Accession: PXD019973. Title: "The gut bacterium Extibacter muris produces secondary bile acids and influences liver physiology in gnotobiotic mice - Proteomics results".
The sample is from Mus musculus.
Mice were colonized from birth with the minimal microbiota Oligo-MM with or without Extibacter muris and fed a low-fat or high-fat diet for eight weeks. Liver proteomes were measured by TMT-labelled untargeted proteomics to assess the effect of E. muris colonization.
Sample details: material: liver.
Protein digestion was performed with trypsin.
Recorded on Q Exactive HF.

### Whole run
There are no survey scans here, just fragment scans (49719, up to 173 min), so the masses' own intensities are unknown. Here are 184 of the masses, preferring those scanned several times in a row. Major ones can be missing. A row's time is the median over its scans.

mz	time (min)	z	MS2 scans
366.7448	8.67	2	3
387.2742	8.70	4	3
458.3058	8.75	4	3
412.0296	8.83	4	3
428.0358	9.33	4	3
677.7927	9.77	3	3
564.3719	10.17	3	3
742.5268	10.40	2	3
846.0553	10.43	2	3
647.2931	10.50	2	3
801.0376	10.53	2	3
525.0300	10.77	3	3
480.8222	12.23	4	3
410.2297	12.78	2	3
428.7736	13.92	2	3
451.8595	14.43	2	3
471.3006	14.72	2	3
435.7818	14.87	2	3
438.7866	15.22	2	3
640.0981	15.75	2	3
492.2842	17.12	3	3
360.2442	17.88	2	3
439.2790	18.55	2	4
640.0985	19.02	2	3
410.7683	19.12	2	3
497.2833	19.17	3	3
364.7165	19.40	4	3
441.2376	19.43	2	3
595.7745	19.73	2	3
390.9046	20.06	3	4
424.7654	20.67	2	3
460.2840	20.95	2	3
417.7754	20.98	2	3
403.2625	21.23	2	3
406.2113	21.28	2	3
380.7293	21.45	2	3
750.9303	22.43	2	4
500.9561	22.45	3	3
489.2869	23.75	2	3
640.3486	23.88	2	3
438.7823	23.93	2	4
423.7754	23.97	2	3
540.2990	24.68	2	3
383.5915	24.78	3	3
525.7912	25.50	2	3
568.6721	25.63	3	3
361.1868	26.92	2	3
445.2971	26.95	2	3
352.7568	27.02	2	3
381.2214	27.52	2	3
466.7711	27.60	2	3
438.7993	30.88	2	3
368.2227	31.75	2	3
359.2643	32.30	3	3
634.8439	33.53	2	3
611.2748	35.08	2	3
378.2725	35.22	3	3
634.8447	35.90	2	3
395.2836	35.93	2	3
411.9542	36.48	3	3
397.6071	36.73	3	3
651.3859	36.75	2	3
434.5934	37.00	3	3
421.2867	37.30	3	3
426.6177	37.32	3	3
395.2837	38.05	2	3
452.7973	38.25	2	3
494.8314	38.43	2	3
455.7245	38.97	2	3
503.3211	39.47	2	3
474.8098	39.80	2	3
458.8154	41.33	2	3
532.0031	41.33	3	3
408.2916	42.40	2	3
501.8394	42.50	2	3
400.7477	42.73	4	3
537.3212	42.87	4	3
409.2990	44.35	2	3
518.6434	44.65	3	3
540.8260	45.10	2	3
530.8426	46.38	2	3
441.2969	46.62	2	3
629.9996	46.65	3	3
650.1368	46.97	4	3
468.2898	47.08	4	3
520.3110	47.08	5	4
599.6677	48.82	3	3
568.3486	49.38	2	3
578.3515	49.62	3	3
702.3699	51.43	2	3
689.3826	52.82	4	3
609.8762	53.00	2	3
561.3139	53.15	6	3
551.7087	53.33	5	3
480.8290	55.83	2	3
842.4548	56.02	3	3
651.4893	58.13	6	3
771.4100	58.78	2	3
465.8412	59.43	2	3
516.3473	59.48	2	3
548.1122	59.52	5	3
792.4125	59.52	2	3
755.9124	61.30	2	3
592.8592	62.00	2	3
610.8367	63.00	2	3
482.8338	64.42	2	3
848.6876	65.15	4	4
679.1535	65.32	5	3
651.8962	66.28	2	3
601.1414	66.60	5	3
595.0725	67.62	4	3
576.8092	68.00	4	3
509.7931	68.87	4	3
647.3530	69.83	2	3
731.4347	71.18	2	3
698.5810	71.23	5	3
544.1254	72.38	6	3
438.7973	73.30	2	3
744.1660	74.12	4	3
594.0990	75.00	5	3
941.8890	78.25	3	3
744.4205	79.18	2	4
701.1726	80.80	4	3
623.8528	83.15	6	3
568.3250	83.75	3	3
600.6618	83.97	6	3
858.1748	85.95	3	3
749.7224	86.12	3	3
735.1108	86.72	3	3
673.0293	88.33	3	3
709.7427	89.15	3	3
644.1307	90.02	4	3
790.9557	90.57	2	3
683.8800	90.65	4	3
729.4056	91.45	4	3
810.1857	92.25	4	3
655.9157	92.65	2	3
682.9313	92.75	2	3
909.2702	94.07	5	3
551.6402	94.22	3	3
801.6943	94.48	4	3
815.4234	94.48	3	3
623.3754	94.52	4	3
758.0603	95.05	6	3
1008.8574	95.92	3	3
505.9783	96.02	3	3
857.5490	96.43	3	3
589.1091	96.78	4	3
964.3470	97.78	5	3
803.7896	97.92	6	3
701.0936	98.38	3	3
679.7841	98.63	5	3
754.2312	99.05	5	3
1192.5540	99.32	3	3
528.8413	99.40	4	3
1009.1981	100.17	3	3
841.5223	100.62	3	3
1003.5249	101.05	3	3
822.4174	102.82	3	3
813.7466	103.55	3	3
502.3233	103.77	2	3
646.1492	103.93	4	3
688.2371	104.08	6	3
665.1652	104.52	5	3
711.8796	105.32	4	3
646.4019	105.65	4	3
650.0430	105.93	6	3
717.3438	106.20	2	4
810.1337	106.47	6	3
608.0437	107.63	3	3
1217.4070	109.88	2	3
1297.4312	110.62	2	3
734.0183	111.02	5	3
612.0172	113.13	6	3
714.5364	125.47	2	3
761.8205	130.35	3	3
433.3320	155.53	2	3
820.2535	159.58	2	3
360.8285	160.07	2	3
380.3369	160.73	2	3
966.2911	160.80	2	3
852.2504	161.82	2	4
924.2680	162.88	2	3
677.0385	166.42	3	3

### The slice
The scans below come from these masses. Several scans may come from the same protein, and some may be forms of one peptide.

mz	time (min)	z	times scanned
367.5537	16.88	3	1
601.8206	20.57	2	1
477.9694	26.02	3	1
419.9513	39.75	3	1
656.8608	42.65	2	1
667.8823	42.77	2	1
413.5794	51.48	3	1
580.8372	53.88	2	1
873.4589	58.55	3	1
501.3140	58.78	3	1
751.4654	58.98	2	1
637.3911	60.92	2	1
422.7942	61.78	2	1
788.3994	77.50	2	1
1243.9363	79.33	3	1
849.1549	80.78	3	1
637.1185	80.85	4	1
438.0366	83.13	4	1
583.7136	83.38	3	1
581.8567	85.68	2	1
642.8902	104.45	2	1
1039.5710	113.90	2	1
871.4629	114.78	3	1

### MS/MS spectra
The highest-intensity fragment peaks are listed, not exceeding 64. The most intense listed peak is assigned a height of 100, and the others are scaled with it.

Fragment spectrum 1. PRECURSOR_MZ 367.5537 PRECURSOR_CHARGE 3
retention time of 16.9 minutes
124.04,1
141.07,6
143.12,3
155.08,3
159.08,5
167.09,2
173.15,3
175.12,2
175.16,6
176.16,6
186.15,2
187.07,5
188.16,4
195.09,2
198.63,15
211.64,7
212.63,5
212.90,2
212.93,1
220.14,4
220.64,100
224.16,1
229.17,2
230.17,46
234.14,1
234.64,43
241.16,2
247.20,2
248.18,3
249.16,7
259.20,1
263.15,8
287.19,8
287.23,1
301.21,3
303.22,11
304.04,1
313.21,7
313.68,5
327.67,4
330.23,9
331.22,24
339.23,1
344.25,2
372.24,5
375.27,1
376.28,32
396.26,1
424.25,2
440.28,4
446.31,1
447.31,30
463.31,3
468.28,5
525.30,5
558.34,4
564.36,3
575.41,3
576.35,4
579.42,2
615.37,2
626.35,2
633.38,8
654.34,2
Possible sequences:
1. (+229.16)-APHPHRR at M+1, probability 30%
2. (+229.16)-APPHHRR at M+1, probability 5%
Two adjacent residues could be the other way round.
Ions assigned (best match):
- y1, 175.12
- y2, 331.22
- y3, 468.28
- y3^2+, 234.64
- b1, 301.21
- y2-18, 313.21
- intact tag, 230.17

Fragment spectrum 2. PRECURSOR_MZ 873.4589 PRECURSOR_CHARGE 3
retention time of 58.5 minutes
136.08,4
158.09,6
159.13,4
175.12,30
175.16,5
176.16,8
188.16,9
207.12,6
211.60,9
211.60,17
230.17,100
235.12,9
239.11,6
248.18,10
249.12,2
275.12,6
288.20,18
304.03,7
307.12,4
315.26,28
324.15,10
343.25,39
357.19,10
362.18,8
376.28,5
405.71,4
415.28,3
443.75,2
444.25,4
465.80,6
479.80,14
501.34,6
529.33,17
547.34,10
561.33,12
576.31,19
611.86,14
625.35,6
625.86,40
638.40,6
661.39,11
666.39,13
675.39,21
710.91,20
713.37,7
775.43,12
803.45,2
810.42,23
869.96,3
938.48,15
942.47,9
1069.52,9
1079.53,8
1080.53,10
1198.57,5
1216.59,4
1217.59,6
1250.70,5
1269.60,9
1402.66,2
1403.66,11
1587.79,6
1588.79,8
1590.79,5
Possible sequences:
1. (+229.16)-IK(+229.16)EEYEVAEMGAPHGSASVR, probability 99%
Ions assigned:
- y1, 175.12
- y6, 576.31
- y7, 713.37
- y7^2+, 357.19
- y8, 810.42
- y8^2+, 405.71
- y10, 938.48
- y11, 1069.52
- y12, 1198.57
- y13, 1269.60
- b1, 343.25
- b3^2+, 415.28
- b4^2+, 479.80
- b5^2+, 561.33
- b6, 1250.70
- b6^2+, 625.86
- b7^2+, 675.39
- b8^2+, 710.91
- b9^2+, 775.43
- y1-17, 158.09
- a1, 315.26
- int(PH-28), 207.12
- int(PH), 235.12
- imm. Y, 136.08
- intact tag, 230.17

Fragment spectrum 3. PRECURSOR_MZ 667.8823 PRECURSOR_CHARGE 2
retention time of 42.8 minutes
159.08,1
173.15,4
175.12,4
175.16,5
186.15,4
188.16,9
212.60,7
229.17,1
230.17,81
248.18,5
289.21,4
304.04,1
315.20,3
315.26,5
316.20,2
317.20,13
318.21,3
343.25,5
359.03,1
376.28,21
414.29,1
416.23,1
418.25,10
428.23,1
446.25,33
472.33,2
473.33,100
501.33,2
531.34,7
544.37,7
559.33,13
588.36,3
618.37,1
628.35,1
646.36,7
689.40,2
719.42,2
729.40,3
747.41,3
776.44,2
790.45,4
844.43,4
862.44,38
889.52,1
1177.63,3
Possible sequences:
1. (+229.16)-SEISTDPK(+229.16), probability 99%
Ions assigned:
- y1, 376.28
- y2, 473.33
- y3, 588.36
- y4, 689.40
- y5, 776.44
- y6, 889.52
- b1, 317.20
- b2, 446.25
- b3, 559.33
- b4, 646.36
- b5, 747.41
- b6, 862.44
- b2-18, 428.23
- b4-18, 628.35
- b5-18, 729.40
- b6-18, 844.43
- a1, 289.21
- a2, 418.25
- a3, 531.34
- a4, 618.37
- a5, 719.42
- intact tag, 230.17

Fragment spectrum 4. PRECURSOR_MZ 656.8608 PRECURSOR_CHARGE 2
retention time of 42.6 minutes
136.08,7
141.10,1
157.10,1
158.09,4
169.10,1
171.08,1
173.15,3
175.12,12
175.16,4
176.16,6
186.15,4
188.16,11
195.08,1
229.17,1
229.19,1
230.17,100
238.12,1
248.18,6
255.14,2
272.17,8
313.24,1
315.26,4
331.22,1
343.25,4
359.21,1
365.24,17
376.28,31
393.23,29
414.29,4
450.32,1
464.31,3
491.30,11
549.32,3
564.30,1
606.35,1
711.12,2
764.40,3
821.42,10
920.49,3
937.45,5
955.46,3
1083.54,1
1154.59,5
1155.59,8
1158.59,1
Possible sequences:
1. (+229.16)-YVGGTN(+0.98)DK(+229.16), probability 95%
Ions assigned:
- y1, 376.28
- y2, 491.30
- y5, 764.40
- y6, 821.42
- y7, 920.49
- b1, 393.23
- b3, 549.32
- b4, 606.35
- b7, 937.45
- a1, 365.24
- a2, 464.31
- imm. Y, 136.08
- intact tag, 230.17

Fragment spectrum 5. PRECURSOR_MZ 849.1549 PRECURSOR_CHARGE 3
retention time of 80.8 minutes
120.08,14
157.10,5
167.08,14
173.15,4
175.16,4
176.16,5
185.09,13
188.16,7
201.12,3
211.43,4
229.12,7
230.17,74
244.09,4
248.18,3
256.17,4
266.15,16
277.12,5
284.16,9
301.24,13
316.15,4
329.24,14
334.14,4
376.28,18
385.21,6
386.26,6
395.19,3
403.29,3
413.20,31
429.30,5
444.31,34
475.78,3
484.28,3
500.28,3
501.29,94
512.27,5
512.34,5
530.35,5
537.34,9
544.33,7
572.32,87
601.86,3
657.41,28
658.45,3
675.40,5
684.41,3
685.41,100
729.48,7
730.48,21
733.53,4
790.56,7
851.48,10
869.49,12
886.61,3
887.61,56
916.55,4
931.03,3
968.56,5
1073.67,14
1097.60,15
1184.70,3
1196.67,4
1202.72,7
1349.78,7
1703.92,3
Possible sequences:
1. (+229.16)-VGDAIPSVEVFEGEPGK(+229.16)K(+229.16), probability 99%
Ions assigned:
- y1, 376.28
- y2, 733.53
- y3, 790.56
- y4, 887.61
- y4^2+, 444.31
- y6, 1073.67
- y6^2+, 537.34
- y7, 1202.72
- y7^2+, 601.86
- y8, 1349.78
- y8^2+, 675.40
- y13^2+, 931.03
- b1, 329.24
- b2, 386.26
- b3, 501.29
- b4, 572.32
- b5, 685.41
- b7, 869.49
- b8, 968.56
- b9, 1097.60
- b10, 1196.67
- y7-18, 1184.70
- b7-18, 851.48
- a1, 301.24
- a4, 544.33
- a5, 657.41
- int(PS-28), 157.10
- int(PS-18), 167.08
- int(PS), 185.09
- int(VE-28), 201.12
- int(VE), 229.12
- int(GDA), 244.09
- int(PSV-18), 266.15
- int(FE), 277.12
- int(PSV), 284.16
- int(SVE), 316.15
- int(FEG), 334.14
- int(PSVE), 413.20
- int(PSVEV), 512.27
- int(PGK(+229.16)), 512.34
- imm. F, 120.08
- intact tag, 230.17

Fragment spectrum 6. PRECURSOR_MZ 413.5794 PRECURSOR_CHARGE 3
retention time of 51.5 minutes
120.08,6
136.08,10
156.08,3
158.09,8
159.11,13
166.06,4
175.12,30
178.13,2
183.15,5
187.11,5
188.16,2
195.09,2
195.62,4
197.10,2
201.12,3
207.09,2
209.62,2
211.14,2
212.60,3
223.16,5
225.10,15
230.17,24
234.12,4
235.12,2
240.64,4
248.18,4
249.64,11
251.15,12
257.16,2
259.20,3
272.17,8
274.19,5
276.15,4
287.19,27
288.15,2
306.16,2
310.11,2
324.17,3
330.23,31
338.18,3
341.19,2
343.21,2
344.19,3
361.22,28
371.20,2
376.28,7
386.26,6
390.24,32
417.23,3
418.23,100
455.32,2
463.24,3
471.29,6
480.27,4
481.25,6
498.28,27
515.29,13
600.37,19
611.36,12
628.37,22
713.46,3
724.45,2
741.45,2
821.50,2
Possible sequences:
1. (+229.16)-GMPLLHSVR, probability 99%
Ions assigned:
- y1, 175.12
- y2, 274.19
- y3, 361.22
- y4, 498.28
- y4^2+, 249.64
- y5, 611.36
- y6, 724.45
- y7, 821.50
- b1, 287.19
- b2, 418.23
- b3, 515.29
- b4, 628.37
- b5, 741.45
- y1-17, 158.09
- y2-17, 257.16
- y3-18, 343.21
- y3-17, 344.19
- y4-18, 480.27
- y4-17, 481.25
- y4-18^2+, 240.64
- a1, 259.20
- a2, 390.24
- a4, 600.37
- a5, 713.46
- int(SV-28), 159.11
- int(PL-28), 183.15
- int(SV), 187.11
- int(HS-28), 197.10
- int(HS-18), 207.09
- int(PL), 211.14
- int(LH-28), 223.16
- int(HS), 225.10
- int(LH), 251.15
- int(HSV-18), 306.16
- int(HSV), 324.17
- int(LHS), 338.18
- intact tag, 230.17

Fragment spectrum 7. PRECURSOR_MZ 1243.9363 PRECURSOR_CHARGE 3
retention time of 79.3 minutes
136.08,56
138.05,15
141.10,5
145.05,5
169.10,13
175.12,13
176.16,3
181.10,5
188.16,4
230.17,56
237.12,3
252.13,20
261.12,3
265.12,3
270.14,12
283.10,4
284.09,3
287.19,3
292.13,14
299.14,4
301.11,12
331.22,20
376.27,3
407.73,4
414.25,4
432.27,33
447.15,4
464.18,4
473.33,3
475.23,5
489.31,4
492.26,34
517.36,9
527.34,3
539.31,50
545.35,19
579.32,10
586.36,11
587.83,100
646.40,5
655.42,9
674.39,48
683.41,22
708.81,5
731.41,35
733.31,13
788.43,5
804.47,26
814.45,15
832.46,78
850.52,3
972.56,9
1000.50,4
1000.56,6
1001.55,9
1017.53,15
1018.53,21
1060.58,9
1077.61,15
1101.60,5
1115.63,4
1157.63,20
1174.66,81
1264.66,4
Possible sequences:
1. (+229.16)-TTLEGTPATYQGDVYYC(+57.02)AGYDPPMK(+229.16)PYGR, probability 90%
Ions assigned:
- y1, 175.12
- y4, 492.26
- y7, 1077.61
- y7^2+, 539.31
- y8, 1174.66
- y8^2+, 587.83
- b1, 331.22
- b2, 432.27
- b3, 545.35
- b4, 674.39
- b5, 731.41
- b6, 832.46
- b8, 1000.56
- b9, 1101.60
- b10, 1264.66
- y4-17, 475.23
- y7-17, 1060.58
- y8-17, 1157.63
- y8-17^2+, 579.32
- b2-18, 414.25
- b3-18, 527.34
- b6-18, 814.45
- a3, 517.36
- a4, 646.40
- a6, 804.47
- a8, 972.56
- int(PA-28), 141.10
- int(PA), 169.10
- int(TY-28), 237.12
- int(TPA-18), 252.13
- int(PY), 261.12
- int(TY), 265.12
- int(TPA), 270.14
- int(YQ), 292.13
- int(QGD), 301.11
- int(YQGD), 464.18
- int(MK(+229.16)), 489.31
- int(PMK(+229.16)), 586.36
- int(PPMK(+229.16)), 683.41
- imm. Y, 136.08
- intact tag, 230.17

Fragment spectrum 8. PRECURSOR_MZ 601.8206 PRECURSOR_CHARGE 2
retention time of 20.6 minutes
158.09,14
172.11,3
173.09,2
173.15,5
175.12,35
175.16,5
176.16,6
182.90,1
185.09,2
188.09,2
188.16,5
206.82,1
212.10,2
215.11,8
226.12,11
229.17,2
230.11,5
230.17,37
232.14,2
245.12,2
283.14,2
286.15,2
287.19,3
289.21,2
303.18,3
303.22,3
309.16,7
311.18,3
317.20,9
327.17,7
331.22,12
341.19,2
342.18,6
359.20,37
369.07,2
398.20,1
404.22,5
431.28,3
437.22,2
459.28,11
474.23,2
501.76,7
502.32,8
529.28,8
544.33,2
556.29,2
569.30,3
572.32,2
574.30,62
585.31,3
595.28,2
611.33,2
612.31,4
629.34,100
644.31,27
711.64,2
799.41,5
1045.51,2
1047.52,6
Possible sequences:
1. (+229.16)-TQDPQTAGR, probability 99%
Ions assigned:
- y1, 175.12
- y2, 232.14
- y3, 303.18
- y4, 404.22
- y6, 629.34
- b1, 331.22
- b2, 459.28
- b3, 574.30
- b5, 799.41
- y1-17, 158.09
- y2-17, 215.11
- y3-17, 286.15
- y6-18, 611.33
- y6-17, 612.31
- b3-18, 556.29
- a1, 303.22
- a2, 431.28
- int(TA), 173.09
- int(QT-18), 212.10
- int(PQ), 226.12
- int(QT), 230.11
- int(PQT-18), 309.16
- int(PQT), 327.17
- int(PQTA), 398.20
- intact tag, 230.17

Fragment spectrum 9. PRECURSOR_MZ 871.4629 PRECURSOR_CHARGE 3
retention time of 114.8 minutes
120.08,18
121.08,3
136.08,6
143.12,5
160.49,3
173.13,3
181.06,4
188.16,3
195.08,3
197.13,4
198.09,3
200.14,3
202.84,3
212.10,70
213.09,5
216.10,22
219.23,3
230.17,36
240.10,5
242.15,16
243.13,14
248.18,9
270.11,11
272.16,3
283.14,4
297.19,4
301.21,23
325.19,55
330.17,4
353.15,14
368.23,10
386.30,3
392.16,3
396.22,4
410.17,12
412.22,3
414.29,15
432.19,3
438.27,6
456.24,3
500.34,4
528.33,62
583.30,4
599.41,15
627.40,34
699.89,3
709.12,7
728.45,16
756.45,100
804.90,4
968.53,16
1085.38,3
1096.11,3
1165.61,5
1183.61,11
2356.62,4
Possible sequences:
1. (+229.16)-ALNVEPDGTGLTC(+57.02)SLAPNILSQL, probability 90%
Ions assigned:
- b1, 301.21
- b2, 414.29
- b3, 528.33
- b4, 627.40
- b5, 756.45
- b7, 968.53
- b10, 1183.61
- y2-18, 242.15
- y2-17, 243.13
- y3-17, 330.17
- b10-18, 1165.61
- a2, 386.30
- a3, 500.34
- a4, 599.41
- a5, 728.45
- int(SQ-18), 198.09
- int(PN), 212.10
- int(PD), 213.09
- int(SQ), 216.10
- int(PDG), 270.11
- int(TGL), 272.16
- int(APN), 283.14
- int(PNI), 325.19
- int(LAPN), 396.22
- int(GLTC(+57.02)), 432.19
- int(PNIL), 438.27
- int(LNVE), 456.24
- intact tag, 230.17

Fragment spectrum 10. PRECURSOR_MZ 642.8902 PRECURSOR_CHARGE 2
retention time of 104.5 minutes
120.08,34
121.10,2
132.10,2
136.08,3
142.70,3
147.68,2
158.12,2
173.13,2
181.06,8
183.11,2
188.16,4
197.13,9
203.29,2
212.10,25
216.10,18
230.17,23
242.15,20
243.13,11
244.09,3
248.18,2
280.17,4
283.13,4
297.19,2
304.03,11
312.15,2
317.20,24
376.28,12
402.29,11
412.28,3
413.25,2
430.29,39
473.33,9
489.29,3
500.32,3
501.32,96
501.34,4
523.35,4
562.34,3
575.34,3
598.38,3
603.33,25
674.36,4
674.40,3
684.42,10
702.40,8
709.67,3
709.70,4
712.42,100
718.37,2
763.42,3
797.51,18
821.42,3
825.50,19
Possible sequences:
1. (+229.16)-SLAPNILSQL, probability 99%
Ions assigned:
- y1, 132.10
- b1, 317.20
- b2, 430.29
- b3, 501.32
- b4, 598.38
- b5, 712.42
- b6, 825.50
- y2-18, 242.15
- y2-17, 243.13
- b2-18, 412.28
- a2, 402.29
- a3, 473.33
- a5, 684.42
- a6, 797.51
- int(PN), 212.10
- int(SQ), 216.10
- intact tag, 230.17

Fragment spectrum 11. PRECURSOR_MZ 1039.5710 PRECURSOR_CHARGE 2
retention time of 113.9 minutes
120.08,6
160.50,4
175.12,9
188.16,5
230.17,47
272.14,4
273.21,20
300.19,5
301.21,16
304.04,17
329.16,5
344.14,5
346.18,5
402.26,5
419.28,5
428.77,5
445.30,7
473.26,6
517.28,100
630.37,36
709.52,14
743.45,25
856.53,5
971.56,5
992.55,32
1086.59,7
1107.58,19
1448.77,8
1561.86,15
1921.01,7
Possible sequences:
1. (+229.16)-ATDLLLDDSLVSLFGNR, probability 99%
Ions assigned:
- y1, 175.12
- y3, 346.18
- y9, 992.55
- y10, 1107.58
- y13, 1448.77
- y14, 1561.86
- b1, 301.21
- b2, 402.26
- b3, 517.28
- b4, 630.37
- b5, 743.45
- b6, 856.53
- b7, 971.56
- b8, 1086.59
- y2-17, 272.14
- y3-17, 329.16
- a1, 273.21
- int(SLV), 300.19
- int(LDD), 344.14
- imm. F, 120.08
- intact tag, 230.17

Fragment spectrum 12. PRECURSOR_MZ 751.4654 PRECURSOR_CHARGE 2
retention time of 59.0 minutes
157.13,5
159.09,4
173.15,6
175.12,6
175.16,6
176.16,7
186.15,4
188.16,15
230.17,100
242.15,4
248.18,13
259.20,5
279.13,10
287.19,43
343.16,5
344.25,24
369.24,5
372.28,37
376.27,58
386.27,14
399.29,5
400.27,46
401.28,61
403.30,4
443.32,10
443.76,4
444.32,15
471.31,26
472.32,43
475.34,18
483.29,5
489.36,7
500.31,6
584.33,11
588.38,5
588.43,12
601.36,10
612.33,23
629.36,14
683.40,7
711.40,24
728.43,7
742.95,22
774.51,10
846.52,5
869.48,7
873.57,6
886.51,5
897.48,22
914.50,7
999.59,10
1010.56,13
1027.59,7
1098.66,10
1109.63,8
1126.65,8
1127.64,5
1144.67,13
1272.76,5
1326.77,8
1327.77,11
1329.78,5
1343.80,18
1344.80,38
Possible sequences:
1. (+229.16)-RNEVWLVK(+229.16), probability 99%
Ions assigned:
- y1, 376.27
- y2, 475.34
- y3, 588.43
- y4, 774.51
- y5, 873.57
- b1, 386.27
- b2, 500.31
- b3, 629.36
- b4, 728.43
- b5, 914.50
- b6, 1027.59
- b7, 1126.65
- b2-17, 483.29
- b3-17, 612.33
- b4-17, 711.40
- b5-17, 897.48
- b6-17, 1010.56
- b7-17, 1109.63
- a2, 472.32
- a3, 601.36
- a5, 886.51
- a6, 999.59
- a7, 1098.66
- p-17^2+, 742.95
- int(NEV), 343.16
- imm. W, 159.09
- intact tag, 230.17

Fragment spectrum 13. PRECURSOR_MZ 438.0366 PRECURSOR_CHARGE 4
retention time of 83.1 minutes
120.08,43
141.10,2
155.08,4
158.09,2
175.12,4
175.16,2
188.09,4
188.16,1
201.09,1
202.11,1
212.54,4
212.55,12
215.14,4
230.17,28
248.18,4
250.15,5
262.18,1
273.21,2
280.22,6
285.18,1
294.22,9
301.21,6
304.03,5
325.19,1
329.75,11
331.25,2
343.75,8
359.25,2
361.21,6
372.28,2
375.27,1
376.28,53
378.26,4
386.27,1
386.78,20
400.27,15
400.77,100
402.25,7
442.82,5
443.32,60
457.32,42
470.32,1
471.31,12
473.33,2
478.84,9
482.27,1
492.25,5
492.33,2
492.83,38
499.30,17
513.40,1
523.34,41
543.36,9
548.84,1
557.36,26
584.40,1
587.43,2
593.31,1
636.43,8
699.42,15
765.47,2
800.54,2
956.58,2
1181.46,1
Possible sequences:
1. (+229.16)-K(+229.16)VNLAELFK(+229.16), probability 99%
Ions assigned:
- y1, 376.28
- y2, 523.34
- y2^2+, 262.18
- y3, 636.43
- y4, 765.47
- b1, 587.43
- b1^2+, 294.22
- b2^2+, 343.75
- b3, 800.54
- b3^2+, 400.77
- b4^2+, 457.32
- b5^2+, 492.83
- b6^2+, 557.36
- y1-17, 359.25
- b6-17^2+, 548.84
- int(AE), 201.09
- imm. F, 120.08
- intact tag, 230.17

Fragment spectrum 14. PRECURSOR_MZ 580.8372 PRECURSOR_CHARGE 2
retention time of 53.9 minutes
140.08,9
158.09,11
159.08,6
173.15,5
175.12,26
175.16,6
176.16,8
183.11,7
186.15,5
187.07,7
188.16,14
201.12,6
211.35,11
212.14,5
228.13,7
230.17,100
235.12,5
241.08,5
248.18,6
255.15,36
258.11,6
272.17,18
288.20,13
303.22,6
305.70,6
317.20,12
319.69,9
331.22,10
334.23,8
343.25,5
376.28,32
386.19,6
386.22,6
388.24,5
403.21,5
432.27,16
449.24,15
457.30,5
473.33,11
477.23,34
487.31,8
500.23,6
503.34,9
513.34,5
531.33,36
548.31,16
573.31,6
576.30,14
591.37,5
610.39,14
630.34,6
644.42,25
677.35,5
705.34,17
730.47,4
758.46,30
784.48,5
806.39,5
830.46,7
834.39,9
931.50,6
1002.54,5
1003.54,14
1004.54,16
Possible sequences:
1. (+229.16)-TTVINMPR, probability 99%
Ions assigned:
- y1, 175.12
- y2, 272.17
- y3, 403.21
- y5, 630.34
- y7, 830.46
- b1, 331.22
- b2, 432.27
- b3, 531.33
- b4, 644.42
- b5, 758.46
- y1-17, 158.09
- y2-17, 255.15
- y3-17, 386.19
- y4-17, 500.23
- a1, 303.22
- a3, 503.34
- a5, 730.47
- intact tag, 230.17

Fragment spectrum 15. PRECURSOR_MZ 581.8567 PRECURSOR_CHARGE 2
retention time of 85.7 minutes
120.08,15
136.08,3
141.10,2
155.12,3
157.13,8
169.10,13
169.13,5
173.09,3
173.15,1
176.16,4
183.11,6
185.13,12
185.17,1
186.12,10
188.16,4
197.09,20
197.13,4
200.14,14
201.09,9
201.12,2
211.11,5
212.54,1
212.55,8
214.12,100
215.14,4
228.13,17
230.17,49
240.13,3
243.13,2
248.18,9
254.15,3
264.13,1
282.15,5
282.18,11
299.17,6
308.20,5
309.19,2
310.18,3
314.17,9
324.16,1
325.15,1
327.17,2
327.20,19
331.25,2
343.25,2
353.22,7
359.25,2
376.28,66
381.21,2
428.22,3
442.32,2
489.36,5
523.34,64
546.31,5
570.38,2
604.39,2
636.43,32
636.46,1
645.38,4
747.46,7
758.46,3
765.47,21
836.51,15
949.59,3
Against scan 13, the neutral mass is about 586.42 Da lighter. Recurring here: that scan's y1, y2, y3 and y4. Moved by the same mass: that scan's b3 to 214.12 (b2 here).
Possible sequences:
1. VNLAELFK(+229.16), probability 99%
Ions assigned:
- y1, 376.28
- y2, 523.34
- y3, 636.43
- y4, 765.47
- y5, 836.51
- y6, 949.59
- b2, 214.12
- b3, 327.20
- y1-17, 359.25
- y4-18, 747.46
- b2-17, 197.09
- b3-18, 309.19
- b3-17, 310.18
- b4-17, 381.21
- a2, 186.12
- int(LA-28), 157.13
- int(AE-28), 173.09
- int(LA), 185.13
- int(NL-28), 200.14
- int(AE), 201.09
- int(EL-28), 215.14
- int(NL), 228.13
- int(EL), 243.13
- int(NLA), 299.17
- int(LAE), 314.17
- int(NLAE), 428.22
- imm. F, 120.08
- intact tag, 230.17

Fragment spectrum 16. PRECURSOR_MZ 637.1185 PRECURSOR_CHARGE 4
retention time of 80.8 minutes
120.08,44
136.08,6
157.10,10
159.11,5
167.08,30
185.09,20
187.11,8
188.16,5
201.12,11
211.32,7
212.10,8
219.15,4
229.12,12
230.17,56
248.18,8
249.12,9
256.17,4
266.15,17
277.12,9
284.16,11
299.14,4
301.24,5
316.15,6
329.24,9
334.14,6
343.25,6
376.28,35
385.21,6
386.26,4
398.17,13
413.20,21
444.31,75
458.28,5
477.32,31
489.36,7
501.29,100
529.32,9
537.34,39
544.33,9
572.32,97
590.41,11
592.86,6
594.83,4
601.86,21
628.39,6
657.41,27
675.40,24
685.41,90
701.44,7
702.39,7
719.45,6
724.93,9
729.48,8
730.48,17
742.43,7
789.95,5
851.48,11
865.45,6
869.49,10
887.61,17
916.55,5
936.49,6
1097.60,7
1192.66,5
The same neutral mass as scan 5, in a different charge state and at about the same time. Recurring here: scan 5's b7, b9, y1, y4, y4^2+, y6^2+, y7^2+ and y8^2+.
Possible sequences:
1. (+229.16)-VGDAIPSVEVFEGEPGK(+229.16)K(+229.16), probability 99%
Ions assigned:
- y1, 376.28
- y4, 887.61
- y4^2+, 444.31
- y6^2+, 537.34
- y7^2+, 601.86
- y8^2+, 675.40
- y9^2+, 724.93
- b1, 329.24
- b2, 386.26
- b3, 501.29
- b4, 572.32
- b5, 685.41
- b7, 869.49
- b9, 1097.60
- y7-18^2+, 592.86
- b7-18, 851.48
- a1, 301.24
- a4, 544.33
- a5, 657.41
- int(PS-28), 157.10
- int(SV-28), 159.11
- int(PS-18), 167.08
- int(PS), 185.09
- int(SV), 187.11
- int(VE-28), 201.12
- int(VE), 229.12
- int(FE-28), 249.12
- int(PSV-18), 266.15
- int(FE), 277.12
- int(PSV), 284.16
- int(SVE), 316.15
- int(FEG), 334.14
- int(PSVE), 413.20
- imm. F, 120.08
- intact tag, 230.17

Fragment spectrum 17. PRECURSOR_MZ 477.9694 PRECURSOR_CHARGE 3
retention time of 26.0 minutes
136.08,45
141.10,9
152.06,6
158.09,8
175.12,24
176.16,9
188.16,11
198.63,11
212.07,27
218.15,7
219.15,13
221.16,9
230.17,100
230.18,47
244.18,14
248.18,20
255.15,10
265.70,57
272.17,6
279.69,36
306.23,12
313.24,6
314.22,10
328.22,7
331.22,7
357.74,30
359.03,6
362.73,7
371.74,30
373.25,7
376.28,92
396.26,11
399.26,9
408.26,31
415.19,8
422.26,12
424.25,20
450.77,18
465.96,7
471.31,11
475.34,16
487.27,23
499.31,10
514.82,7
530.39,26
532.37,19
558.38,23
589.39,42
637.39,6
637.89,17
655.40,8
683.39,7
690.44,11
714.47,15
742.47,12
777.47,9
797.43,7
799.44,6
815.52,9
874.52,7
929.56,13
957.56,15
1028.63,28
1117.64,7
Possible sequences: not identified

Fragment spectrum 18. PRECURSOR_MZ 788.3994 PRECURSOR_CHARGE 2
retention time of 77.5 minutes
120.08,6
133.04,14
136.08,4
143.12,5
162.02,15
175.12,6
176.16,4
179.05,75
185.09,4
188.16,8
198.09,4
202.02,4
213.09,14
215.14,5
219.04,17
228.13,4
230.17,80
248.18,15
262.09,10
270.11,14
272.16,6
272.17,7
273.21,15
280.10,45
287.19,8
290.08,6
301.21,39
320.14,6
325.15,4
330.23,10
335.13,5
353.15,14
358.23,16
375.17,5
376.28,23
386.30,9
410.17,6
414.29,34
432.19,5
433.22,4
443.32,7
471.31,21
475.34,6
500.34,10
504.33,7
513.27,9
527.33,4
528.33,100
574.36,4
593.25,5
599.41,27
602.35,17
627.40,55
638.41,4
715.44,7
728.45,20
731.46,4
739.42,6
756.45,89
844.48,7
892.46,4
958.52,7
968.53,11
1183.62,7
Compared with scan 9, the neutral mass is about 1036.58 Da lighter. Shared peaks include that scan's b1, b2, b3, b4, b5, b7 and b10.
Possible sequences:
1. (+229.16)-ALNVEPDGTGLTC(+57.02), probability 99%
Ions assigned:
- y1, 179.05
- y2, 280.10
- b1, 301.21
- b2, 414.29
- b3, 528.33
- b4, 627.40
- b5, 756.45
- b7, 968.53
- b10, 1183.62
- y2-18, 262.09
- y3-18, 375.17
- y4-18, 432.19
- b5-17, 739.42
- a1, 273.21
- a2, 386.30
- a3, 500.34
- a4, 599.41
- a5, 728.45
- int(PD-28), 185.09
- int(PD), 213.09
- int(LT), 215.14
- int(LN), 228.13
- int(PDG), 270.11
- int(TGL), 272.16
- imm. C(cam), 133.04
- intact tag, 230.17

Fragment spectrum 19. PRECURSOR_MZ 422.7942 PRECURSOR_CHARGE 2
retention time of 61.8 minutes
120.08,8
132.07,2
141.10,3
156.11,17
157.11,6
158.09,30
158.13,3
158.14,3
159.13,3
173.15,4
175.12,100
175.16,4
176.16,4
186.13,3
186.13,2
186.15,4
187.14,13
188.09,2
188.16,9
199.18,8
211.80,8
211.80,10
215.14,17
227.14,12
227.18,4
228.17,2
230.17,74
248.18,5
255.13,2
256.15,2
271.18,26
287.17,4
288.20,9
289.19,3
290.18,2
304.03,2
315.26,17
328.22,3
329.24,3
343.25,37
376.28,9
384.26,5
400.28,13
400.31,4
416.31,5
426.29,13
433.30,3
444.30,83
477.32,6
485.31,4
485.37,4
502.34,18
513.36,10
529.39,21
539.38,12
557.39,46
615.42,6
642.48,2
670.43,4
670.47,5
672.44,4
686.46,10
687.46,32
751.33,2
Possible sequences: unidentified

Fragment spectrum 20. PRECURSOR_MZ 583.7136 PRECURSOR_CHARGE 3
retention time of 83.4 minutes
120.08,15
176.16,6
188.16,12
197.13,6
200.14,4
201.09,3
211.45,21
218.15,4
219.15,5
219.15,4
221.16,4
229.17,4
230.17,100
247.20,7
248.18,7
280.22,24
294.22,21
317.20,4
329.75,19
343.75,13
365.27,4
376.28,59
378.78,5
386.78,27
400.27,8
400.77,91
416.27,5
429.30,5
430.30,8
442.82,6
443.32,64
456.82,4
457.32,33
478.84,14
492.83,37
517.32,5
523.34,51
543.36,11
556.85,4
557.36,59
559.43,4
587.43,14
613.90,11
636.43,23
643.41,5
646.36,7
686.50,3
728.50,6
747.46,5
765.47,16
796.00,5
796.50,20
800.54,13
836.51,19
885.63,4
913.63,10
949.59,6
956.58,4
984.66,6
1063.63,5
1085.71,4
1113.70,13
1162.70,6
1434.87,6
The same neutral mass as scan 13, at another charge and at about the same time. The peaks in common include that scan's b3^2+, b4^2+, b5^2+, b6^2+, y1, y2, y3 and y4.
Possible sequences:
1. (+229.16)-K(+229.16)VNLAELFK(+229.16), probability 99%
Ions assigned:
- y1, 376.28
- y2, 523.34
- y3, 636.43
- y4, 765.47
- y5, 836.51
- y6, 949.59
- y6^3+, 317.20
- y7, 1063.63
- y8, 1162.70
- b1, 587.43
- b1^2+, 294.22
- b2, 686.50
- b2^2+, 343.75
- b3, 800.54
- b3^2+, 400.77
- b4, 913.63
- b4^2+, 457.32
- b5, 984.66
- b5^2+, 492.83
- b6, 1113.70
- b6^2+, 557.36
- b7^2+, 613.90
- y4-18, 747.46
- a1, 559.43
- a4, 885.63
- a6, 1085.71
- int(AE), 201.09
- imm. F, 120.08
- intact tag, 230.17

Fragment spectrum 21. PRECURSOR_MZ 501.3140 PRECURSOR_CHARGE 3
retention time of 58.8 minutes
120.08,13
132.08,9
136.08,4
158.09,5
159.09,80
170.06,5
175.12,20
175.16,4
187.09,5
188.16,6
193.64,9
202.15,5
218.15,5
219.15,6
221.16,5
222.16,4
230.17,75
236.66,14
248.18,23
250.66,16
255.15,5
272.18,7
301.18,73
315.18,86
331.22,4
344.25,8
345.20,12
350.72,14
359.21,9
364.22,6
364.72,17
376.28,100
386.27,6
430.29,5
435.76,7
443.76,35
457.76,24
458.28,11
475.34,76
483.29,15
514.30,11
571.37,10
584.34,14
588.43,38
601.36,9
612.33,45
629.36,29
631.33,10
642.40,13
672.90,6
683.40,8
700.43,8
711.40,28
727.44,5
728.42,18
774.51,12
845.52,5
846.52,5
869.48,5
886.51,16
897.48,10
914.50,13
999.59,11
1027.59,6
Same neutral mass as scan 12, in a different charge state and at about the same time. Recurring here: scan 12's b3, b4, b5, b6, y1, y2, y3 and y4.
Possible sequences:
1. (+229.16)-RNEVWLVK(+229.16), probability 99%
Ions assigned:
- y1, 376.28
- y2, 475.34
- y3, 588.43
- y4, 774.51
- b1, 386.27
- b1^2+, 193.64
- b2^2+, 250.66
- b3, 629.36
- b3^2+, 315.18
- b4, 728.42
- b4^2+, 364.72
- b5, 914.50
- b5^2+, 457.76
- b6, 1027.59
- b6^2+, 514.30
- b2-17, 483.29
- b3-17, 612.33
- b4-17, 711.40
- b5-17, 897.48
- a3, 601.36
- a4, 700.43
- a5, 886.51
- a6, 999.59
- imm. W, 159.09
- intact tag, 230.17

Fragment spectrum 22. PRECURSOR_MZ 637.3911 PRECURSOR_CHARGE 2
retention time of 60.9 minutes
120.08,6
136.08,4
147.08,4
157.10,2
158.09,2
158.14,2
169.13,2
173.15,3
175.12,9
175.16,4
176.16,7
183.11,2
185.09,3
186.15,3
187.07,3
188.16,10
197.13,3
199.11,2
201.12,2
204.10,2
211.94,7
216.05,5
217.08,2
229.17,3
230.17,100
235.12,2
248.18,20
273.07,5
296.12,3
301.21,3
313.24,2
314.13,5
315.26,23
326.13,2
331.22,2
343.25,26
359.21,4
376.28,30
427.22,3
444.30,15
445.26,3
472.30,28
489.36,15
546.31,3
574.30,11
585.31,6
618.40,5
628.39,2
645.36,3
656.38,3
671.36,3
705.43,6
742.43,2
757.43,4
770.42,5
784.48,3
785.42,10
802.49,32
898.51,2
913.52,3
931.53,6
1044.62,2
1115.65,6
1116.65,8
Possible sequences:
1. (+229.16)-LEPSELK(+229.16), probability 99%
Ions assigned:
- y1, 376.28
- y2, 489.36
- y3, 618.40
- y4, 705.43
- y5, 802.49
- y6, 931.53
- b1, 343.25
- b2, 472.30
- b4, 656.38
- b5, 785.42
- b6, 898.51
- y5-18, 784.48
- y6-18, 913.52
- a1, 315.26
- a2, 444.30
- a5, 757.43
- p-18^2+, 628.39
- int(PS-28), 157.10
- int(PS), 185.09
- int(SE), 217.08
- int(EPS-18), 296.12
- int(EPS), 314.13
- int(PSEL), 427.22
- intact tag, 230.17

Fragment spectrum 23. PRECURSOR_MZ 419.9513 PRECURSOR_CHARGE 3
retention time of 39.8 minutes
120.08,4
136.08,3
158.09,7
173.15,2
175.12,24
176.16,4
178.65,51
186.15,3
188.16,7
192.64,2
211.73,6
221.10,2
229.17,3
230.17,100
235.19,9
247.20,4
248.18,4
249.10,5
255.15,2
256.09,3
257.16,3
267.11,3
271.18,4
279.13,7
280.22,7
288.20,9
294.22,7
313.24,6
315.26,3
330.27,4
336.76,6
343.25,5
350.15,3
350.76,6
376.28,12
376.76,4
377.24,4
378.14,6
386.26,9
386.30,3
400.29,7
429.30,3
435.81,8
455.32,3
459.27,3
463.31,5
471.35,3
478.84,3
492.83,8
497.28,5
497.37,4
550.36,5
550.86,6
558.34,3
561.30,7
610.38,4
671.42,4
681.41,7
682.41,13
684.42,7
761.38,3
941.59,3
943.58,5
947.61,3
Possible sequences:
1. (+229.16)-K(+229.16)LVANVR, probability 99%
Ions assigned:
- y1, 175.12
- y4, 459.27
- y5, 558.34
- y6, 671.42
- b1^2+, 294.22
- b2^2+, 350.76
- b3^2+, 400.29
- b4^2+, 435.81
- b5^2+, 492.83
- y1-17, 158.09
- y2-17, 257.16
- intact tag, 230.17

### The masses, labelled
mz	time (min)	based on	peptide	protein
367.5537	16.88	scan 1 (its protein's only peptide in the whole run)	(+229.16)-APHPHRR at M+1 (only a guess)	Zc3hav1, if the peptide is right (rests on one peptide)
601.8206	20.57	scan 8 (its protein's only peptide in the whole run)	(+229.16)-TQDPQTAGR	Zc3hav1 (rests on one peptide)
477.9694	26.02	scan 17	no label	-
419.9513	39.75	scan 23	(+229.16)-K(+229.16)LVANVR	Slc27a5
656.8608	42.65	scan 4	(+229.16)-YVGGTN(+0.98)DK(+229.16)	Hebp1
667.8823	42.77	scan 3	(+229.16)-SEISTDPK(+229.16)	Srrm2
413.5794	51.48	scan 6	(+229.16)-GMPLLHSVR	Slc27a5
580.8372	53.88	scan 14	(+229.16)-TTVINMPR	Ifitm3 (or a close relative)
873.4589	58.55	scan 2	(+229.16)-IK(+229.16)EEYEVAEMGAPHGSASVR	Ifitm3
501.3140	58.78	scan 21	(+229.16)-RNEVWLVK(+229.16)	Hebp1
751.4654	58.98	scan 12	(+229.16)-RNEVWLVK(+229.16)	Hebp1
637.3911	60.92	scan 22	(+229.16)-LEPSELK(+229.16)	Srrm2
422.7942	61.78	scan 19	no label	-
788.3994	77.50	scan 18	(+229.16)-ALNVEPDGTGLTC(+57.02)	Prdx5
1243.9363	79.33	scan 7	(+229.16)-TTLEGTPATYQGDVYYC(+57.02)AGYDPPMK(+229.16)PYGR	Hebp1
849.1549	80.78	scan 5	(+229.16)-VGDAIPSVEVFEGEPGK(+229.16)K(+229.16)	Prdx5
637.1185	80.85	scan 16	(+229.16)-VGDAIPSVEVFEGEPGK(+229.16)K(+229.16)	Prdx5
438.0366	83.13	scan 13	(+229.16)-K(+229.16)VNLAELFK(+229.16)	Prdx5
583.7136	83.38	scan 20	(+229.16)-K(+229.16)VNLAELFK(+229.16)	Prdx5
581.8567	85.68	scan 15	VNLAELFK(+229.16)	Prdx5
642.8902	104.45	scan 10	(+229.16)-SLAPNILSQL	Prdx5
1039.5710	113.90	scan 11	(+229.16)-ATDLLLDDSLVSLFGNR	Prdx5
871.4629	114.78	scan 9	(+229.16)-ALNVEPDGTGLTC(+57.02)SLAPNILSQL	Prdx5

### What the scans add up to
- Scans 2 and 14: 2 peptides of Interferon-induced transmembrane protein 3 (Ifitm3, Q9CQW9). These scans cover residues 23-50 of its 137 residues. 1 of the peptides could also come from a close relative.
- Scans 3 and 22: 2 peptides of Serine/arginine repetitive matrix protein 2 (Srrm2, Q8BTI8). These scans cover residues 1084-1091 and 1124-1130 of its 2703 residues.
- Scans 4, 7, 12 and 21: 3 peptides of Heme-binding protein 1 (Hebp1, Q9R257). These scans cover residues 65-72 and 153-189 of its 190 residues.
- Scans 5, 9, 10, 11, 13, 15, 16, 18 and 20: 7 peptides of Peroxiredoxin-5, mitochondrial (Prdx5, P99029). These scans cover residues 54-79, 156-172 and 188-210 of its 210 residues.
- Scans 6 and 23: 2 peptides of Long-chain fatty acid transport protein 5 (Slc27a5, Q4LDG0). These scans cover residues 209-217 and 517-523 of its 689 residues.